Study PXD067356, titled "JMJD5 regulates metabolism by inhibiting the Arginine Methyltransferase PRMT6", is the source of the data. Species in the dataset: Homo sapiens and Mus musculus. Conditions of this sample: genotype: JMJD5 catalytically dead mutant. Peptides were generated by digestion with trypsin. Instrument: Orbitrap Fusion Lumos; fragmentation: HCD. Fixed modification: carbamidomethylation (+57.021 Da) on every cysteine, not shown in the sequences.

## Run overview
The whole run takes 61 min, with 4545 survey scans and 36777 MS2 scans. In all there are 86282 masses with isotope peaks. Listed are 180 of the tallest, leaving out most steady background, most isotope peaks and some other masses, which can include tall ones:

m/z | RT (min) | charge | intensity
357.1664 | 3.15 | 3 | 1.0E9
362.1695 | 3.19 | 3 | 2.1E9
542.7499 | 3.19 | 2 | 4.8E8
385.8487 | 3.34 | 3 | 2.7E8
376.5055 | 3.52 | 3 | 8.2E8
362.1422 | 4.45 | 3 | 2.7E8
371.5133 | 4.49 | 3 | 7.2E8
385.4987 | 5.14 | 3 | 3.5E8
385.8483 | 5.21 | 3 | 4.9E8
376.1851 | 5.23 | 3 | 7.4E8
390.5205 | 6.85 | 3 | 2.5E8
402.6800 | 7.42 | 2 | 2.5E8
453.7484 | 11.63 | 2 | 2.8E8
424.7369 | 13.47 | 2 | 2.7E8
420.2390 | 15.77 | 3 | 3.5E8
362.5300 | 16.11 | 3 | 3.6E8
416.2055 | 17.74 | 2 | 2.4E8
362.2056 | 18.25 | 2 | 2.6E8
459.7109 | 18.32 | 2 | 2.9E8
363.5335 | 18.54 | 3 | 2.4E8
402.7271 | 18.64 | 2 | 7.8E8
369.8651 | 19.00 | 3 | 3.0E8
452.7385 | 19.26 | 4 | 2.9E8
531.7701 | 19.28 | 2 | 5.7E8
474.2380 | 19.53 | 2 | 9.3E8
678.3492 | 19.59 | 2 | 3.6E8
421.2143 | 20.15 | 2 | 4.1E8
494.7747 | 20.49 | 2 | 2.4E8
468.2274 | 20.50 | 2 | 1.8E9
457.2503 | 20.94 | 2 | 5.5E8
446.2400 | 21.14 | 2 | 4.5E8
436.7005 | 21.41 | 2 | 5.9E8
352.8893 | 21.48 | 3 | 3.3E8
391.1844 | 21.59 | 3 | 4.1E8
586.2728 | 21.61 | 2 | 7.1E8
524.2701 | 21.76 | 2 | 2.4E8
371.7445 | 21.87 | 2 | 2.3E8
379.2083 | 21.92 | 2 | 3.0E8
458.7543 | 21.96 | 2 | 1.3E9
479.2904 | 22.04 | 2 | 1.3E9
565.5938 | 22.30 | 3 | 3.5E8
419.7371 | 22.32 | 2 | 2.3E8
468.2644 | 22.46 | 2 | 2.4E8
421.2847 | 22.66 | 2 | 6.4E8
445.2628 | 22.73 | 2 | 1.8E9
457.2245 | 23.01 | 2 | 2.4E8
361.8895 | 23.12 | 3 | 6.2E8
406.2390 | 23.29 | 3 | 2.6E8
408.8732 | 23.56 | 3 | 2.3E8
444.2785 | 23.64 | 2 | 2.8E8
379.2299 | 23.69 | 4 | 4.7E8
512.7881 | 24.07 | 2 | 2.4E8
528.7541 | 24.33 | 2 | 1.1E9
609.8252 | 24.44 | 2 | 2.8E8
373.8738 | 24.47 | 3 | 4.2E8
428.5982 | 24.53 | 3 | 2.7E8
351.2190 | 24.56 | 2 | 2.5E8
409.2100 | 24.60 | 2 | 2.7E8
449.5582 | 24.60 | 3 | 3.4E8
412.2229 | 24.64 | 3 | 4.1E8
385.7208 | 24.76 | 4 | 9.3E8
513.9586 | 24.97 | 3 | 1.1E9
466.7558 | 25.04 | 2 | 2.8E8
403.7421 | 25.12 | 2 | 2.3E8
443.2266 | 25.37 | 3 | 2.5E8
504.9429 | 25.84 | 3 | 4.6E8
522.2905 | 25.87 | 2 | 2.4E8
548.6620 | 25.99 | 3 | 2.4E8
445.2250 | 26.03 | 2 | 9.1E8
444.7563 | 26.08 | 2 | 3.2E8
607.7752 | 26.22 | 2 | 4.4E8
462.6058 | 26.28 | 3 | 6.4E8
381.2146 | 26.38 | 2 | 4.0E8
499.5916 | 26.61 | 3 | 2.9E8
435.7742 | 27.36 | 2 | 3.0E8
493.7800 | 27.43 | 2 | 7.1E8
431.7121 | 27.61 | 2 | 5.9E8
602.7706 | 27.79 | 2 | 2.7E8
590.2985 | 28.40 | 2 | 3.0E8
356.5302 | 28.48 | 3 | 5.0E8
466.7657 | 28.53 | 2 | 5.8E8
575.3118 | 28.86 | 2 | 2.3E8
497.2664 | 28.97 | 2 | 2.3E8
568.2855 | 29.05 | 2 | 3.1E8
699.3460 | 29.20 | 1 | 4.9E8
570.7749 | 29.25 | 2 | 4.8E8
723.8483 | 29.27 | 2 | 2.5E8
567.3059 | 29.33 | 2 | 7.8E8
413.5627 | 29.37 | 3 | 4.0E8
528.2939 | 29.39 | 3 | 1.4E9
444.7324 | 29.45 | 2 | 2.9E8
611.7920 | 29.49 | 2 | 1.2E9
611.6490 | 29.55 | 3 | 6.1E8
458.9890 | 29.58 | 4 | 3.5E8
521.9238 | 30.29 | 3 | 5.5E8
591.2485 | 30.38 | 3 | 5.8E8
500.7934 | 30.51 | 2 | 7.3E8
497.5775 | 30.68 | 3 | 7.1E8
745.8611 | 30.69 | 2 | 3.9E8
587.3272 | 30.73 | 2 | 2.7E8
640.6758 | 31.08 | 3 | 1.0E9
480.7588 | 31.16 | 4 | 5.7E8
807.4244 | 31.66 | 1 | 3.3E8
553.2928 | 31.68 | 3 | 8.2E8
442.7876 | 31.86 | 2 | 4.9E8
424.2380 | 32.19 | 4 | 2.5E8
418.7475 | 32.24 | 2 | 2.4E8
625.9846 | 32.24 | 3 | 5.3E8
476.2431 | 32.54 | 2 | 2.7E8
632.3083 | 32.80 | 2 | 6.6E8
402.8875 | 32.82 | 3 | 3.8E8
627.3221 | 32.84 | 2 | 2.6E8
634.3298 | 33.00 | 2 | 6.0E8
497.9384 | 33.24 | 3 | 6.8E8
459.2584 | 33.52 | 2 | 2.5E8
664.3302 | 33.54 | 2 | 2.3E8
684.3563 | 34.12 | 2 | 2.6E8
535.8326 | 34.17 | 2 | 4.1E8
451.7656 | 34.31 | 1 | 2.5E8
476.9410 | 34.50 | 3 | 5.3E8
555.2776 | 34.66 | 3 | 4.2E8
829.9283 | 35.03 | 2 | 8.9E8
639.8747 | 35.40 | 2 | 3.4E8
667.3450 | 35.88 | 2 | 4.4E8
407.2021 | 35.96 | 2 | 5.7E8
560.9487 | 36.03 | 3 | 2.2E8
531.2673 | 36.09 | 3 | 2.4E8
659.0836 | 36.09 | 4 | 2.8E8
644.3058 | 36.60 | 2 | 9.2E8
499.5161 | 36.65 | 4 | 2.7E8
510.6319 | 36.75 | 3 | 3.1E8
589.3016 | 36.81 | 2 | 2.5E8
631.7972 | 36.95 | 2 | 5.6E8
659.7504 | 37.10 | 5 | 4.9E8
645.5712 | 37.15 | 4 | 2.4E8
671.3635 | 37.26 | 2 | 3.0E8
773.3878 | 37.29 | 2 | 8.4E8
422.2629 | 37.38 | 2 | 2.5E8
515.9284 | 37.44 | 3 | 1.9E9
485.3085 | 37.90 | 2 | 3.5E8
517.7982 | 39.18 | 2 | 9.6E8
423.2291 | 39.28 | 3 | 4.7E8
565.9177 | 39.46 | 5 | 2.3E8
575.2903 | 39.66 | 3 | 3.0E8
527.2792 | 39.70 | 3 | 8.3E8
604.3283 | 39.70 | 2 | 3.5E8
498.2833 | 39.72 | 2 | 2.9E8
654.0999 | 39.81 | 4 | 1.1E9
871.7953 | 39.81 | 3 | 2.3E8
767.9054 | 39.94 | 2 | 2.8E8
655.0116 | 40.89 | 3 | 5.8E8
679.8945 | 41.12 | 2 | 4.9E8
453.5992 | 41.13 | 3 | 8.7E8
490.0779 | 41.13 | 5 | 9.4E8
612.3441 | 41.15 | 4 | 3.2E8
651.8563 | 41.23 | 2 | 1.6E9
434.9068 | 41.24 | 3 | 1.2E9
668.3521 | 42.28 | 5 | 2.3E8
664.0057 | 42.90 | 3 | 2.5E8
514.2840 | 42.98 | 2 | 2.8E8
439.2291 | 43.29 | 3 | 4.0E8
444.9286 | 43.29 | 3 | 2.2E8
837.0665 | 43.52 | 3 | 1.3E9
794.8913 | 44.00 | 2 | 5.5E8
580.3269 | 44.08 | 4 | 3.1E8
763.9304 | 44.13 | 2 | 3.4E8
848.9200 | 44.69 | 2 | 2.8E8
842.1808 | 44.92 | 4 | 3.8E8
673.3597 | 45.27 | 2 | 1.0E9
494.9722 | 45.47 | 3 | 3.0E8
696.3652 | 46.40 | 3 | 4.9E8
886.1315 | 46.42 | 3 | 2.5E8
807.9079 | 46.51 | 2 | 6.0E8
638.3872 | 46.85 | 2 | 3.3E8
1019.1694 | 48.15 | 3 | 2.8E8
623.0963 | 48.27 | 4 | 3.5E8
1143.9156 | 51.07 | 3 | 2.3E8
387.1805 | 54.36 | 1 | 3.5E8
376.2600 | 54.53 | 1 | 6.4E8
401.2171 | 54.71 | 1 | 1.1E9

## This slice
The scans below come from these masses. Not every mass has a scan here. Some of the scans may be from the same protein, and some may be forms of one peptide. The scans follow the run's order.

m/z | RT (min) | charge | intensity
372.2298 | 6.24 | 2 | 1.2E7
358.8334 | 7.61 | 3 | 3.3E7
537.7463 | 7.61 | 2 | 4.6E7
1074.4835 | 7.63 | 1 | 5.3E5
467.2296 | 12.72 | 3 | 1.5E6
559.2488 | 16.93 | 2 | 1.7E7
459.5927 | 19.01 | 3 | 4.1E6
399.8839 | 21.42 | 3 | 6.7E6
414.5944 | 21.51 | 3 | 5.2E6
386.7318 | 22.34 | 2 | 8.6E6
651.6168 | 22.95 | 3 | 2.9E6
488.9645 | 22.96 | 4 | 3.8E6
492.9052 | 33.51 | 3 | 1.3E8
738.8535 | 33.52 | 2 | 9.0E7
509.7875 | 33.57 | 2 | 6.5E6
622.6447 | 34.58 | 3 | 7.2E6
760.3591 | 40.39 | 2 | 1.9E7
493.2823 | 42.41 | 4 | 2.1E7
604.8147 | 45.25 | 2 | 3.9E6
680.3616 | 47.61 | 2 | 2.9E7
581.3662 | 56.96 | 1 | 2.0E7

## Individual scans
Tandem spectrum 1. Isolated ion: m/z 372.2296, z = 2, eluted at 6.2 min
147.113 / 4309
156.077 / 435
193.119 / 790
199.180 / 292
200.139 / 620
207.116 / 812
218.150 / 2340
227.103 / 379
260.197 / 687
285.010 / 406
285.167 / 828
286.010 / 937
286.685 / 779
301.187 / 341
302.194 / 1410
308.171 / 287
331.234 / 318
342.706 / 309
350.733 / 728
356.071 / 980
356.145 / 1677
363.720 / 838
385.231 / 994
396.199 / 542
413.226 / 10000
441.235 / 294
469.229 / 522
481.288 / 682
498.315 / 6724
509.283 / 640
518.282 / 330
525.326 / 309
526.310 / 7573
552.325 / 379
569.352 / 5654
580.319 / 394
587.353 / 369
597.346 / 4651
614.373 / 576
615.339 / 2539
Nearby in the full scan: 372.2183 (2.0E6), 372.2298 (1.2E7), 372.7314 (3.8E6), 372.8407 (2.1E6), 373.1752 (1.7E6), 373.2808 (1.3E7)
Top candidate: RGAQLAK (confidence 0.99)
Protein: U2 small nuclear ribonucleoprotein A' (SNRPA1, P09661)
Explained peaks: {"y1": 147.113, "y2": 218.150, "y3": 331.234, "y6": 587.353, "b3": 285.167, "b4": 413.226, "b4^2": 207.116, "b5": 526.310, "b6": 597.346, "y2-H2O": 200.139, "b4-NH3": 396.199, "b5-NH3": 509.283, "b6-NH3": 580.319, "a4": 385.231, "a5": 498.315, "a6": 569.352, "p-NH3^2": 363.720}

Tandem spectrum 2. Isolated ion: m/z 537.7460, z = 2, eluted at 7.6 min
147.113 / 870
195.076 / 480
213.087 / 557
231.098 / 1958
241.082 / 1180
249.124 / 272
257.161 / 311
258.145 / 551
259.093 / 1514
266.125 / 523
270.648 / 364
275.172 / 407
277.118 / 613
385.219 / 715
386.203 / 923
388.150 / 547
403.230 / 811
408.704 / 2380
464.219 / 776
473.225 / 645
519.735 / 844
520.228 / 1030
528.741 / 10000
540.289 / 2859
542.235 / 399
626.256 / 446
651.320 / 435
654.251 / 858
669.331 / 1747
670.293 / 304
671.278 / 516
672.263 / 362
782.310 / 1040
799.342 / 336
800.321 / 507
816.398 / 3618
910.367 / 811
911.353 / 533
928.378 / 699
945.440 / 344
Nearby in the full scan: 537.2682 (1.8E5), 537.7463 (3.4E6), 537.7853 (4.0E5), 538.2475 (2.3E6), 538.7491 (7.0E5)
Top candidate: EEFEHQQK (confidence 0.99)
Protein: Heat shock cognate 71 kDa protein (HSPA8, P11142)
Explained peaks: {"y1": 147.113, "y2": 275.172, "y3": 403.230, "y4": 540.289, "y4^2": 270.648, "y5": 669.331, "y6": 816.398, "y6^2": 408.704, "y7": 945.440, "y7^2": 473.225, "b2": 259.093, "b5": 672.263, "b6": 800.321, "b7": 928.378, "y2-H2O": 257.161, "y2-NH3": 258.145, "y3-H2O": 385.219, "y3-NH3": 386.203, "y5-H2O": 651.320, "y7-H2O^2": 464.219, "b2-H2O": 241.082, "b3-H2O": 388.150, "b5-H2O": 654.251, "b6-H2O": 782.310, "b7-H2O": 910.367, "b7-NH3": 911.353, "a2": 231.098, "p-H2O^2": 528.741, "internal-EF-CO": 249.124, "internal-HQ": 266.125, "internal-EF": 277.118, "internal-FEHQ": 542.235}

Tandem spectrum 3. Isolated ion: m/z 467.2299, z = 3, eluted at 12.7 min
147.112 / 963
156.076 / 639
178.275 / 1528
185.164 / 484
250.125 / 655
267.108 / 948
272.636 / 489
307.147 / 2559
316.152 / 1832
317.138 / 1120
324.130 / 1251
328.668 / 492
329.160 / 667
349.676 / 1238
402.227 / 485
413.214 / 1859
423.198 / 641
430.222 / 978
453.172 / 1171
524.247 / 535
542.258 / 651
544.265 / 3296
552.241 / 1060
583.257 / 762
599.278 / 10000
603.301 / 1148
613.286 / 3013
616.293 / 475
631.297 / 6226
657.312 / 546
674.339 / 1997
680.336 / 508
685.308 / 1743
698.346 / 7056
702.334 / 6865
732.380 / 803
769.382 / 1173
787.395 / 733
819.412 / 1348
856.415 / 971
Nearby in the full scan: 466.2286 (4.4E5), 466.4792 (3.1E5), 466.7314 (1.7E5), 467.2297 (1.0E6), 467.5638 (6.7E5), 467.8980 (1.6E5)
Top candidate: RCLNSAVGEHEK (confidence 0.99)
Protein: Abnormal spindle-like microcephaly-associated protein (ASPM, Q8IZT6)
Explained peaks: {"y1": 147.112, "y3": 413.214, "y4": 542.258, "y5": 599.278, "y6": 698.346, "y6^2": 349.676, "y7": 769.382, "y8": 856.415, "b2": 317.138, "b3": 430.222, "b4": 544.265, "b4^2": 272.636, "b5": 631.297, "b5^2": 316.152, "b6": 702.334, "y4-H2O": 524.247, "y6-H2O": 680.336, "b5-H2O": 613.286, "b5-H2O^2": 307.147, "b6-NH3": 685.308, "a3": 402.227, "a5": 603.301, "a6": 674.339, "internal-EH": 267.108, "internal-GEH": 324.130, "internal-VGEH": 423.198, "internal-GEHE": 453.172}

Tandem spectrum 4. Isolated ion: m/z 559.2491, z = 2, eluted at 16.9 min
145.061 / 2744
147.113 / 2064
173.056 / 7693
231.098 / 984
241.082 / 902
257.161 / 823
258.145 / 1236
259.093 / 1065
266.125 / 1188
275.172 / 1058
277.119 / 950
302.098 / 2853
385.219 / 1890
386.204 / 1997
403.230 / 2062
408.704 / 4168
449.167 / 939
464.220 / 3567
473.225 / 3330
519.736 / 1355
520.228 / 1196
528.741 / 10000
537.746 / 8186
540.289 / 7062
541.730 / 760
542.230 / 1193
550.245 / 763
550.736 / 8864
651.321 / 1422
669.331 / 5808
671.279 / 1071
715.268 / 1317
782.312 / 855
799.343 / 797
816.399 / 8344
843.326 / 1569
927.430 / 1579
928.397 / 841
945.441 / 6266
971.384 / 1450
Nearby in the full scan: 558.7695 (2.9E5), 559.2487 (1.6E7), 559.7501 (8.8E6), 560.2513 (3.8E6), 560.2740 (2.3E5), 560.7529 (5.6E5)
Compared with scan 2, this peptide measures about 43.01 Da heavier. Shared peaks include that scan's y2, y3, y4, y5, y6, y6^2, y7 and y7^2. Moved by the same mass: that scan's b2 to 302.098, b5 to 715.268, b6 to 843.326, b7 to 971.384.
Top candidate: [Carbamyl]-EEFEHQQK (confidence 0.90)
Protein: Heat shock cognate 71 kDa protein (HSPA8, P11142)
Explained peaks: {"y1": 147.113, "y2": 275.172, "y3": 403.230, "y4": 540.289, "y5": 669.331, "y6": 816.399, "y6^2": 408.704, "y7": 945.441, "y7^2": 473.225, "b1": 173.056, "b2": 302.098, "b3": 449.167, "b5": 715.268, "b6": 843.326, "b7": 971.384, "y2-H2O": 257.161, "y2-NH3": 258.145, "y3-H2O": 385.219, "y3-NH3": 386.204, "y5-H2O": 651.321, "y7-H2O": 927.430, "y7-H2O^2": 464.220, "a1": 145.061, "p-H2O^2": 550.245, "p-NH3^2": 550.736, "internal-HQ": 266.125, "internal-EF": 277.119}

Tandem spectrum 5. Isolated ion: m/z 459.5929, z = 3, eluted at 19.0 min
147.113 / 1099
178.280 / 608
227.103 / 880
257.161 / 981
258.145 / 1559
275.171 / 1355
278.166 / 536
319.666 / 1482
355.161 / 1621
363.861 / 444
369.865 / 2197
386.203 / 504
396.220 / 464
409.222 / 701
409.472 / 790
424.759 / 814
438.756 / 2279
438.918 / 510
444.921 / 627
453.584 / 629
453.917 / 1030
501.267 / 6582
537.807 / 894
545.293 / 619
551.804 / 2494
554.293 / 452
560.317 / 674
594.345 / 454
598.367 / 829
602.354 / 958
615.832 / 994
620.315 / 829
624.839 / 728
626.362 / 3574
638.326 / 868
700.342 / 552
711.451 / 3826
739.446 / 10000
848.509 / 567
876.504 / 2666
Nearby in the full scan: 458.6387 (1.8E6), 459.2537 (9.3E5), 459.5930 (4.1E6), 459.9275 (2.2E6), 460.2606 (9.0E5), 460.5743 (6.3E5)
Top candidate: LRTSPALHPEQK (confidence 0.99)
Protein: Activating signal cointegrator 1 complex subunit 2 (ASCC2, Q9H1I8)
Explained peaks: {"y1": 147.113, "y2": 275.171, "y4": 501.267, "y5": 638.326, "y5^2": 319.666, "y10^2": 554.293, "y10^3": 369.865, "b5^2": 278.166, "b6": 626.362, "b7": 739.446, "b8": 876.504, "b8^2": 438.756, "b10^2": 551.804, "b11^2": 615.832, "y2-H2O": 257.161, "y2-NH3": 258.145, "y3-H2O": 386.203, "y5-H2O": 620.315, "y10-H2O^2": 545.293, "a6": 598.367, "a7": 711.451, "a8": 848.509, "p-NH3^3": 453.917, "internal-PE": 227.103, "internal-PEQ": 355.161}

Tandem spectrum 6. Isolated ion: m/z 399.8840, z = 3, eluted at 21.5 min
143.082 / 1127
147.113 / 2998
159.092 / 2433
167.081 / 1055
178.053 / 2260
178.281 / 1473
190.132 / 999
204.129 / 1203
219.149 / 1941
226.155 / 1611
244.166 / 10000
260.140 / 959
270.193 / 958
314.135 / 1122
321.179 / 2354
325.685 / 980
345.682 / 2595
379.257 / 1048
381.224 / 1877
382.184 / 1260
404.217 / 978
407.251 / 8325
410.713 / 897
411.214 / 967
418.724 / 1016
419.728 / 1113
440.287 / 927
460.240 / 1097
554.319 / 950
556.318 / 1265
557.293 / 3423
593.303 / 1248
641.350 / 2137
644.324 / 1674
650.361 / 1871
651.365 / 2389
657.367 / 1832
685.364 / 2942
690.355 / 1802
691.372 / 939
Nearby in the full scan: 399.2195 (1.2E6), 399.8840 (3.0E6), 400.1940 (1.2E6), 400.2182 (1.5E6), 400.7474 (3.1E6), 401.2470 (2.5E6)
Top candidate: RIHFSPSEPK (confidence 0.99)
Protein: Abnormal spindle-like microcephaly-associated protein (ASPM, Q8IZT6)
Explained peaks: {"y1": 147.113, "y2": 244.166, "y4": 460.240, "y5": 557.293, "y6": 644.324, "b2": 270.193, "b3": 407.251, "b3^2": 204.129, "b4": 554.319, "b5": 641.350, "b5^2": 321.179, "y2-H2O": 226.155, "b7-H2O^2": 404.217, "a3": 379.257, "internal-PSE": 314.135}

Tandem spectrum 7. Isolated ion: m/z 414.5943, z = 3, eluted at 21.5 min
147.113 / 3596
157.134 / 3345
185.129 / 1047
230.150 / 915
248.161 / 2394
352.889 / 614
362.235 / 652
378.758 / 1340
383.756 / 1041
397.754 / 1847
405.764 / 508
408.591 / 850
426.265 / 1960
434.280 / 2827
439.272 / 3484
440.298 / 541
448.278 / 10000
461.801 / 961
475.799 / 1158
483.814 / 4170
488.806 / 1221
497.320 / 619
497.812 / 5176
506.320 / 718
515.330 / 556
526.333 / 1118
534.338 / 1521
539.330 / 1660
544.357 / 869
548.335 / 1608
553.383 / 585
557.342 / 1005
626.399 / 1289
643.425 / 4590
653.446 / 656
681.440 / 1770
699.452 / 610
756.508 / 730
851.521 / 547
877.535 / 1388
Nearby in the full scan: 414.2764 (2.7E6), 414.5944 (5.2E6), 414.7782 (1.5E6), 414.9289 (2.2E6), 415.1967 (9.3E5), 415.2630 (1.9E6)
Top candidate: RRPILSATVTK (confidence 0.90)
Protein: Abnormal spindle-like microcephaly-associated protein (ASPM, Q8IZT6)
Explained peaks: {"y1": 147.113, "y2": 248.161, "y4": 448.278, "b6^2": 362.235, "b7^2": 397.754, "b9^2": 497.812, "b10^2": 548.335, "y2-H2O": 230.150, "y10-H2O^2": 534.338, "b4-NH3": 506.320, "b8-H2O": 877.535, "b8-H2O^2": 439.272, "b9-H2O^2": 488.806, "b10-H2O^2": 539.330, "p-H2O^3": 408.591}

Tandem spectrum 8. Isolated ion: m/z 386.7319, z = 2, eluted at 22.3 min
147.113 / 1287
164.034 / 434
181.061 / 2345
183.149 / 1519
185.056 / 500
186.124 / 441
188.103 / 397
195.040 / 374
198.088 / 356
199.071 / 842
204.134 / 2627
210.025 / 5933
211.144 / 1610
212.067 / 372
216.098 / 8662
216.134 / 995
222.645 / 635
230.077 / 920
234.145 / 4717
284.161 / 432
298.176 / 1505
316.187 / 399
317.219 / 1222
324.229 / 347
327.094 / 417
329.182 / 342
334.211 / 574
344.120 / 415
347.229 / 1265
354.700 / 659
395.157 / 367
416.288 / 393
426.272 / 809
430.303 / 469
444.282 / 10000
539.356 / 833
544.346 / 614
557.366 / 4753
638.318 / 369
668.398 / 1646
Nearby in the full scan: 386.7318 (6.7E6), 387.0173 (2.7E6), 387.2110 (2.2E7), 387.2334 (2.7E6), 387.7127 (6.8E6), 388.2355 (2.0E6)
Top candidate: SQIPLSK (confidence 0.99)
Protein: X-ray repair cross-complementing protein 5 (XRCC5, P13010)
Explained peaks: {"y1": 147.113, "y2": 234.145, "y3": 347.229, "y4": 444.282, "y4^2": 222.645, "y5": 557.366, "b2": 216.098, "b3": 329.182, "y2-H2O": 216.134, "y4-H2O": 426.272, "y5-H2O": 539.356, "y6-NH3": 668.398, "y6-H2O^2": 334.211, "b2-H2O": 198.088, "b2-NH3": 199.071, "a2": 188.103, "internal-IP-CO": 183.149, "internal-IP": 211.144, "internal-PLS": 298.176, "internal-IPL": 324.229}
Further peaks fit a co-eluting peptide: DNNLLGK, 2+, precursor 387.21. Ions: y2 204.134, b2 230.077, y3 317.219, b3 344.120, y4 430.303, y5 544.346

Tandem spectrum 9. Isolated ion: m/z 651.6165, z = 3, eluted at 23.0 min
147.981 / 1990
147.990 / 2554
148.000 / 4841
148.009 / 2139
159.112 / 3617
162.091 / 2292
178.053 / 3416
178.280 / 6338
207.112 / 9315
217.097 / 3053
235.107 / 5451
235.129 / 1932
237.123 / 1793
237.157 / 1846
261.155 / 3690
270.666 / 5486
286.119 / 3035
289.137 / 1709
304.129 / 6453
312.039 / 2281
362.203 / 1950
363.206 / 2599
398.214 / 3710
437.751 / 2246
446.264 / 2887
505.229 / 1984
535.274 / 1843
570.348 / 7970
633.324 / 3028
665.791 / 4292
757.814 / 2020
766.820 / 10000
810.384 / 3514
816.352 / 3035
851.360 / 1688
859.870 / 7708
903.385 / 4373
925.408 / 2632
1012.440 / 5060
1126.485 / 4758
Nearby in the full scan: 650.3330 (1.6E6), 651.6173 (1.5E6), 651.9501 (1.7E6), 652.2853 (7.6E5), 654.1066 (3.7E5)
Top candidate: FSSVSDGFNSDSTSHHGGK (confidence 0.99)
Protein: Mediator of RNA polymerase II transcription subunit 13 (MED13, Q9UHV7)
Explained peaks: {"y3": 261.155, "y4": 398.214, "y5": 535.274, "y8": 810.384, "y9": 925.408, "y10": 1012.440, "y11": 1126.485, "y13^2": 665.791, "y15^2": 766.820, "y16^2": 816.352, "y17^2": 859.870, "y18^2": 903.385, "b2": 235.107, "y15-H2O^2": 757.814, "y17-NH3^2": 851.360, "b2-H2O": 217.097, "b3-H2O": 304.129, "a2": 207.112}

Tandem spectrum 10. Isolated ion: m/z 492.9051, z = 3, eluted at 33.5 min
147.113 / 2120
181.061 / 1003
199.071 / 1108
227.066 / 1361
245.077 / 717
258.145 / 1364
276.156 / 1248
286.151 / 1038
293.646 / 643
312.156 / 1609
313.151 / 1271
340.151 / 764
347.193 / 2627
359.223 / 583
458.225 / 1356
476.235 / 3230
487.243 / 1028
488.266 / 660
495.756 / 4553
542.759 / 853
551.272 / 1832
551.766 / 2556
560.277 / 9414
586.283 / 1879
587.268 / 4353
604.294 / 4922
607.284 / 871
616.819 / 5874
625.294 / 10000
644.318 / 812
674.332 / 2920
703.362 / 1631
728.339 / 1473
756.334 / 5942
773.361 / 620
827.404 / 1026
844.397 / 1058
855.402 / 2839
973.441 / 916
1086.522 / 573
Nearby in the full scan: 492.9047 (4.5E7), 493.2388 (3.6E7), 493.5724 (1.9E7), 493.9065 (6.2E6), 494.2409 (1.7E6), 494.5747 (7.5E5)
Top candidate: EDIERMVQEAEK (confidence 0.99)
Protein: Heat shock cognate 71 kDa protein (HSPA8, P11142)
Explained peaks: {"y1": 147.113, "y2": 276.156, "y3": 347.193, "y4": 476.235, "y5": 604.294, "y6": 703.362, "y8^2": 495.756, "y9^2": 560.277, "y10^2": 616.819, "y11^2": 674.332, "b2": 245.077, "y2-H2O": 258.145, "y4-H2O": 458.225, "y5-H2O": 586.283, "y5-NH3": 587.268, "y5-H2O^2": 293.646, "y8-NH3^2": 487.243, "y9-H2O^2": 551.272, "y9-NH3^2": 551.766, "b2-H2O": 227.066, "b3-H2O": 340.151, "b5-H2O": 625.294, "b5-H2O^2": 313.151, "b6-H2O": 756.334, "b7-H2O": 855.402, "internal-ER": 286.151}

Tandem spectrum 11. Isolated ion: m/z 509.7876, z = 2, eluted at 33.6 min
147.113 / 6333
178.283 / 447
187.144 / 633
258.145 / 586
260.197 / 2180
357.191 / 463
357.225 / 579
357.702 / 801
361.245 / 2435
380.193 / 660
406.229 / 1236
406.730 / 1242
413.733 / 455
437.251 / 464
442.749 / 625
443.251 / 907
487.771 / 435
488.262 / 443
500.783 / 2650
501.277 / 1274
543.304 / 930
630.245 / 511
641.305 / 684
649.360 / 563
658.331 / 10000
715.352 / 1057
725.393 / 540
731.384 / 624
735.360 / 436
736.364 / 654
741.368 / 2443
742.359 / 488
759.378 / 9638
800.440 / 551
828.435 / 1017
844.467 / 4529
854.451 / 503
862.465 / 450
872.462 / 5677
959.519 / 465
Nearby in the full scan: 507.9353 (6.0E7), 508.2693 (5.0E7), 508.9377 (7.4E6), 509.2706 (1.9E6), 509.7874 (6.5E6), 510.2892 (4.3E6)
Top candidate: RSLWDTIK (confidence 0.99)
Protein: Abnormal spindle-like microcephaly-associated protein (ASPM, Q8IZT6)
Explained peaks: {"y1": 147.113, "y2": 260.197, "y3": 361.245, "y7": 862.465, "b3": 357.225, "b4": 543.304, "b5": 658.331, "b6": 759.378, "b6^2": 380.193, "b7": 872.462, "b5-NH3": 641.305, "b6-H2O": 741.368, "b6-NH3": 742.359, "b7-H2O": 854.451, "a6": 731.384, "a7": 844.467, "p-H2O^2": 500.783, "p-NH3^2": 501.277}

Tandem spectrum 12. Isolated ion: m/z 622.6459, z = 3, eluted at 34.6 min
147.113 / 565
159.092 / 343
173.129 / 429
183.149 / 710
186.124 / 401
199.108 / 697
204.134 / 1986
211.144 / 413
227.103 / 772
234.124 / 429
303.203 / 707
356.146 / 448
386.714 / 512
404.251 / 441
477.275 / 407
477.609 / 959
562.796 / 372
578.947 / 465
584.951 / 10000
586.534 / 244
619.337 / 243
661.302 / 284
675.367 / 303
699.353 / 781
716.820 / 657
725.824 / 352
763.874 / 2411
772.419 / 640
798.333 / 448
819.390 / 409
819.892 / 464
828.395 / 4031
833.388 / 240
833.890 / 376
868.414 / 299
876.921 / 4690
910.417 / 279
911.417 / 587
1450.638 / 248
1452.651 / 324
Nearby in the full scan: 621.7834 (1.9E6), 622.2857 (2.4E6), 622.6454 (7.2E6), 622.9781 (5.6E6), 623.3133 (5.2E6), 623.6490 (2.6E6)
Top candidate: LPEECIYRQSWTVGK (confidence 0.99)
Protein: Mediator of RNA polymerase II transcription subunit 13 (MED13, Q9UHV7)
Explained peaks: {"y1": 147.113, "y2": 204.134, "y3": 303.203, "y4": 404.251, "y9^2": 562.796, "y10^2": 619.337, "y11^2": 699.353, "y12^2": 763.874, "y13^2": 828.395, "y14^2": 876.921, "y14^3": 584.951, "b2": 211.144, "y2-H2O": 186.124, "y13-H2O^2": 819.390, "y14-NH3^2": 868.414, "a2": 183.149, "internal-PE-CO": 199.108, "internal-PE": 227.103, "internal-PEE": 356.146, "immonium W": 159.092, "y13-H2O^2 13C": 819.892}

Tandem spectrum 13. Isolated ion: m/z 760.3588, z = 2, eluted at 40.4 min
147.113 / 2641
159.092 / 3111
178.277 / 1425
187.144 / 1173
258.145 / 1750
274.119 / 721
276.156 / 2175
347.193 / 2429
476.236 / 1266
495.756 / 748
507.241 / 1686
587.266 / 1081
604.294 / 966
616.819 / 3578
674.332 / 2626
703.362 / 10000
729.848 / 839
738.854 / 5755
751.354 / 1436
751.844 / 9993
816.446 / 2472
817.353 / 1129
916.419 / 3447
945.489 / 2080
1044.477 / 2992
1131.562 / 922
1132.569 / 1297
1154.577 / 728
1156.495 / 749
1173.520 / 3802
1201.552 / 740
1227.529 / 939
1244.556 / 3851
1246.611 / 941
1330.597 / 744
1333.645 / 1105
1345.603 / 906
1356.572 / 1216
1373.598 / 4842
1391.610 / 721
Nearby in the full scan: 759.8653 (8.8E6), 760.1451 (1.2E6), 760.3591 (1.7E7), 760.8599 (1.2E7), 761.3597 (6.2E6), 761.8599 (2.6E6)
Compared with scan 10, this peptide measures about 43.01 Da heavier. Recurring here: that scan's y2, y3, y4, y5, y6, y8^2, y10^2 and y11^2.
Top candidate: [Carbamyl]-EDIERMVQEAEK (confidence 0.90)
Protein: Heat shock cognate 71 kDa protein (HSPA8, P11142)
Explained peaks: {"y1": 147.113, "y2": 276.156, "y3": 347.193, "y4": 476.236, "y5": 604.294, "y6": 703.362, "y8^2": 495.756, "y10^2": 616.819, "y11^2": 674.332, "b6": 817.353, "b7": 916.419, "b8": 1044.477, "b9": 1173.520, "b9^2": 587.266, "b10": 1244.556, "b11": 1373.598, "y2-H2O": 258.145, "b9-NH3": 1156.495, "b10-NH3": 1227.529, "b11-NH3": 1356.572, "a11": 1345.603, "p-H2O^2": 751.354, "p-NH3^2": 751.844}

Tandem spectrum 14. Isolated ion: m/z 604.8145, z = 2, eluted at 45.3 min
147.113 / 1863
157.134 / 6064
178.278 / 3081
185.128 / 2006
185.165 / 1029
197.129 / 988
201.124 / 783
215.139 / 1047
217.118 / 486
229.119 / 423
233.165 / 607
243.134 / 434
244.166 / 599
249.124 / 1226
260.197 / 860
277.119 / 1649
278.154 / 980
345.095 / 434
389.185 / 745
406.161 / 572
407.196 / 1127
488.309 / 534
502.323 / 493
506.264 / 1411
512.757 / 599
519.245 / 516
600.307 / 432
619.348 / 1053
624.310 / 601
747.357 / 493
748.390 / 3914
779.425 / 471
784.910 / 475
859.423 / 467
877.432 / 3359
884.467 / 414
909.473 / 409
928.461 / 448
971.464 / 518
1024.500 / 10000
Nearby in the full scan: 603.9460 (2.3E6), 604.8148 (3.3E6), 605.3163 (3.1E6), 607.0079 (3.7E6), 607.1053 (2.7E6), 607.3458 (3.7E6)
Top candidate: AIFEELVEMK (confidence 0.99)
Protein: Abnormal spindle-like microcephaly-associated protein (ASPM, Q8IZT6)
Explained peaks: {"y1": 147.113, "y2": 278.154, "y3": 407.196, "y4": 506.264, "y5": 619.348, "y6": 748.390, "y7": 877.432, "y8": 1024.500, "y8^2": 512.757, "b2": 185.128, "y3-H2O": 389.185, "y7-H2O": 859.423, "a2": 157.134, "internal-VE-CO": 201.124, "internal-EL-CO": 215.139, "internal-VE": 229.119, "internal-EL": 243.134, "internal-FE-CO": 249.124, "internal-FE": 277.119, "internal-FEE": 406.161, "internal-IFEE": 519.245}

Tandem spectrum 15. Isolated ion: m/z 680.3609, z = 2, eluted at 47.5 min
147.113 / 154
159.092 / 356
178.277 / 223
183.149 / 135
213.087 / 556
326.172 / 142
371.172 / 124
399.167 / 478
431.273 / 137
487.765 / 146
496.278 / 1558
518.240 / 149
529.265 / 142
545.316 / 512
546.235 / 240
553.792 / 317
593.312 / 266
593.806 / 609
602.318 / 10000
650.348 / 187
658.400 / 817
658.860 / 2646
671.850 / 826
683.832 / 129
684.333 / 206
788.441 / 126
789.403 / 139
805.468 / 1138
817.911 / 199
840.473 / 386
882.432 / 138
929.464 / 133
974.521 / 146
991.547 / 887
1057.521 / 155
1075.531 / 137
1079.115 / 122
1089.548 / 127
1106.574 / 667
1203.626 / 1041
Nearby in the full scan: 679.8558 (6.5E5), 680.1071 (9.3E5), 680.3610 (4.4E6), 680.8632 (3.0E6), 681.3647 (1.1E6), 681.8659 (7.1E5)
Top candidate: [Carbamyl]-IPDWFLNRQK (confidence 0.90)
Protein: Small ribosomal subunit protein uS13 (RPS18, P62269)
Explained peaks: {"y1": 147.113, "y3": 431.273, "y4": 545.316, "y5": 658.400, "y6": 805.468, "y7": 991.547, "y7^2": 496.278, "y8": 1106.574, "y8^2": 553.792, "y9": 1203.626, "y9^2": 602.318, "y6-NH3": 788.441, "y7-NH3": 974.521, "y7-NH3^2": 487.765, "y8-NH3": 1089.548, "y9-H2O^2": 593.312, "y9-NH3^2": 593.806, "p-NH3^2": 671.850, "internal-PD": 213.087, "internal-PDW": 399.167, "internal-PDWF": 546.235, "immonium W": 159.092}

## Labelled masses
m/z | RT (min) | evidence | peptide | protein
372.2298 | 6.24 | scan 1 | RGAQLAK | SNRPA1
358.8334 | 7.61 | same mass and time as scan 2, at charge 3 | EEFEHQQK | HSPA8
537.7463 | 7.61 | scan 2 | EEFEHQQK | HSPA8
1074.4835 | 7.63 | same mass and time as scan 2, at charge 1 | EEFEHQQK | HSPA8
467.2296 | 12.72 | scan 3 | RCLNSAVGEHEK | ASPM
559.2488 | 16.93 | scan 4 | [Carbamyl]-EEFEHQQK | HSPA8
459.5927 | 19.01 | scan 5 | LRTSPALHPEQK | ASCC2
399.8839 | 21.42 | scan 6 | RIHFSPSEPK | ASPM
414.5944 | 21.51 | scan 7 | RRPILSATVTK | ASPM
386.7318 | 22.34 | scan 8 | SQIPLSK | XRCC5
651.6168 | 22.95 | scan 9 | FSSVSDGFNSDSTSHHGGK | MED13
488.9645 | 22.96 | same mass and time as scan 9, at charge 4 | FSSVSDGFNSDSTSHHGGK | MED13
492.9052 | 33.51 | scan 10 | EDIERMVQEAEK | HSPA8
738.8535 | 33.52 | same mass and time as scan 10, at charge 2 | EDIERMVQEAEK | HSPA8
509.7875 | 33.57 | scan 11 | RSLWDTIK | ASPM
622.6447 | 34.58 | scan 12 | LPEECIYRQSWTVGK | MED13
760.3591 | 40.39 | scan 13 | [Carbamyl]-EDIERMVQEAEK | HSPA8
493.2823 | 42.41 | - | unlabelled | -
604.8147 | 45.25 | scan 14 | AIFEELVEMK | ASPM
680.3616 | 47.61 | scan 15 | [Carbamyl]-IPDWFLNRQK | RPS18
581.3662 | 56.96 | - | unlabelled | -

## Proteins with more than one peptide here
- Scans 2, 4, 10 and 13: 2 peptides of Heat shock cognate 71 kDa protein (HSPA8, P11142). These scans cover residues 513-524 and 590-597 of its 646 residues.
- Scans 3, 6, 7, 11 and 14: 5 peptides of Abnormal spindle-like microcephaly-associated protein (ASPM, Q8IZT6). These scans cover residues 148-155, 449-458, 489-499, 519-530 and 601-610 of its 3477 residues.
- Scans 9 and 12: 2 peptides of Mediator of RNA polymerase II transcription subunit 13 (MED13, Q9UHV7). These scans cover residues 348-366 and 933-947 of its 2174 residues.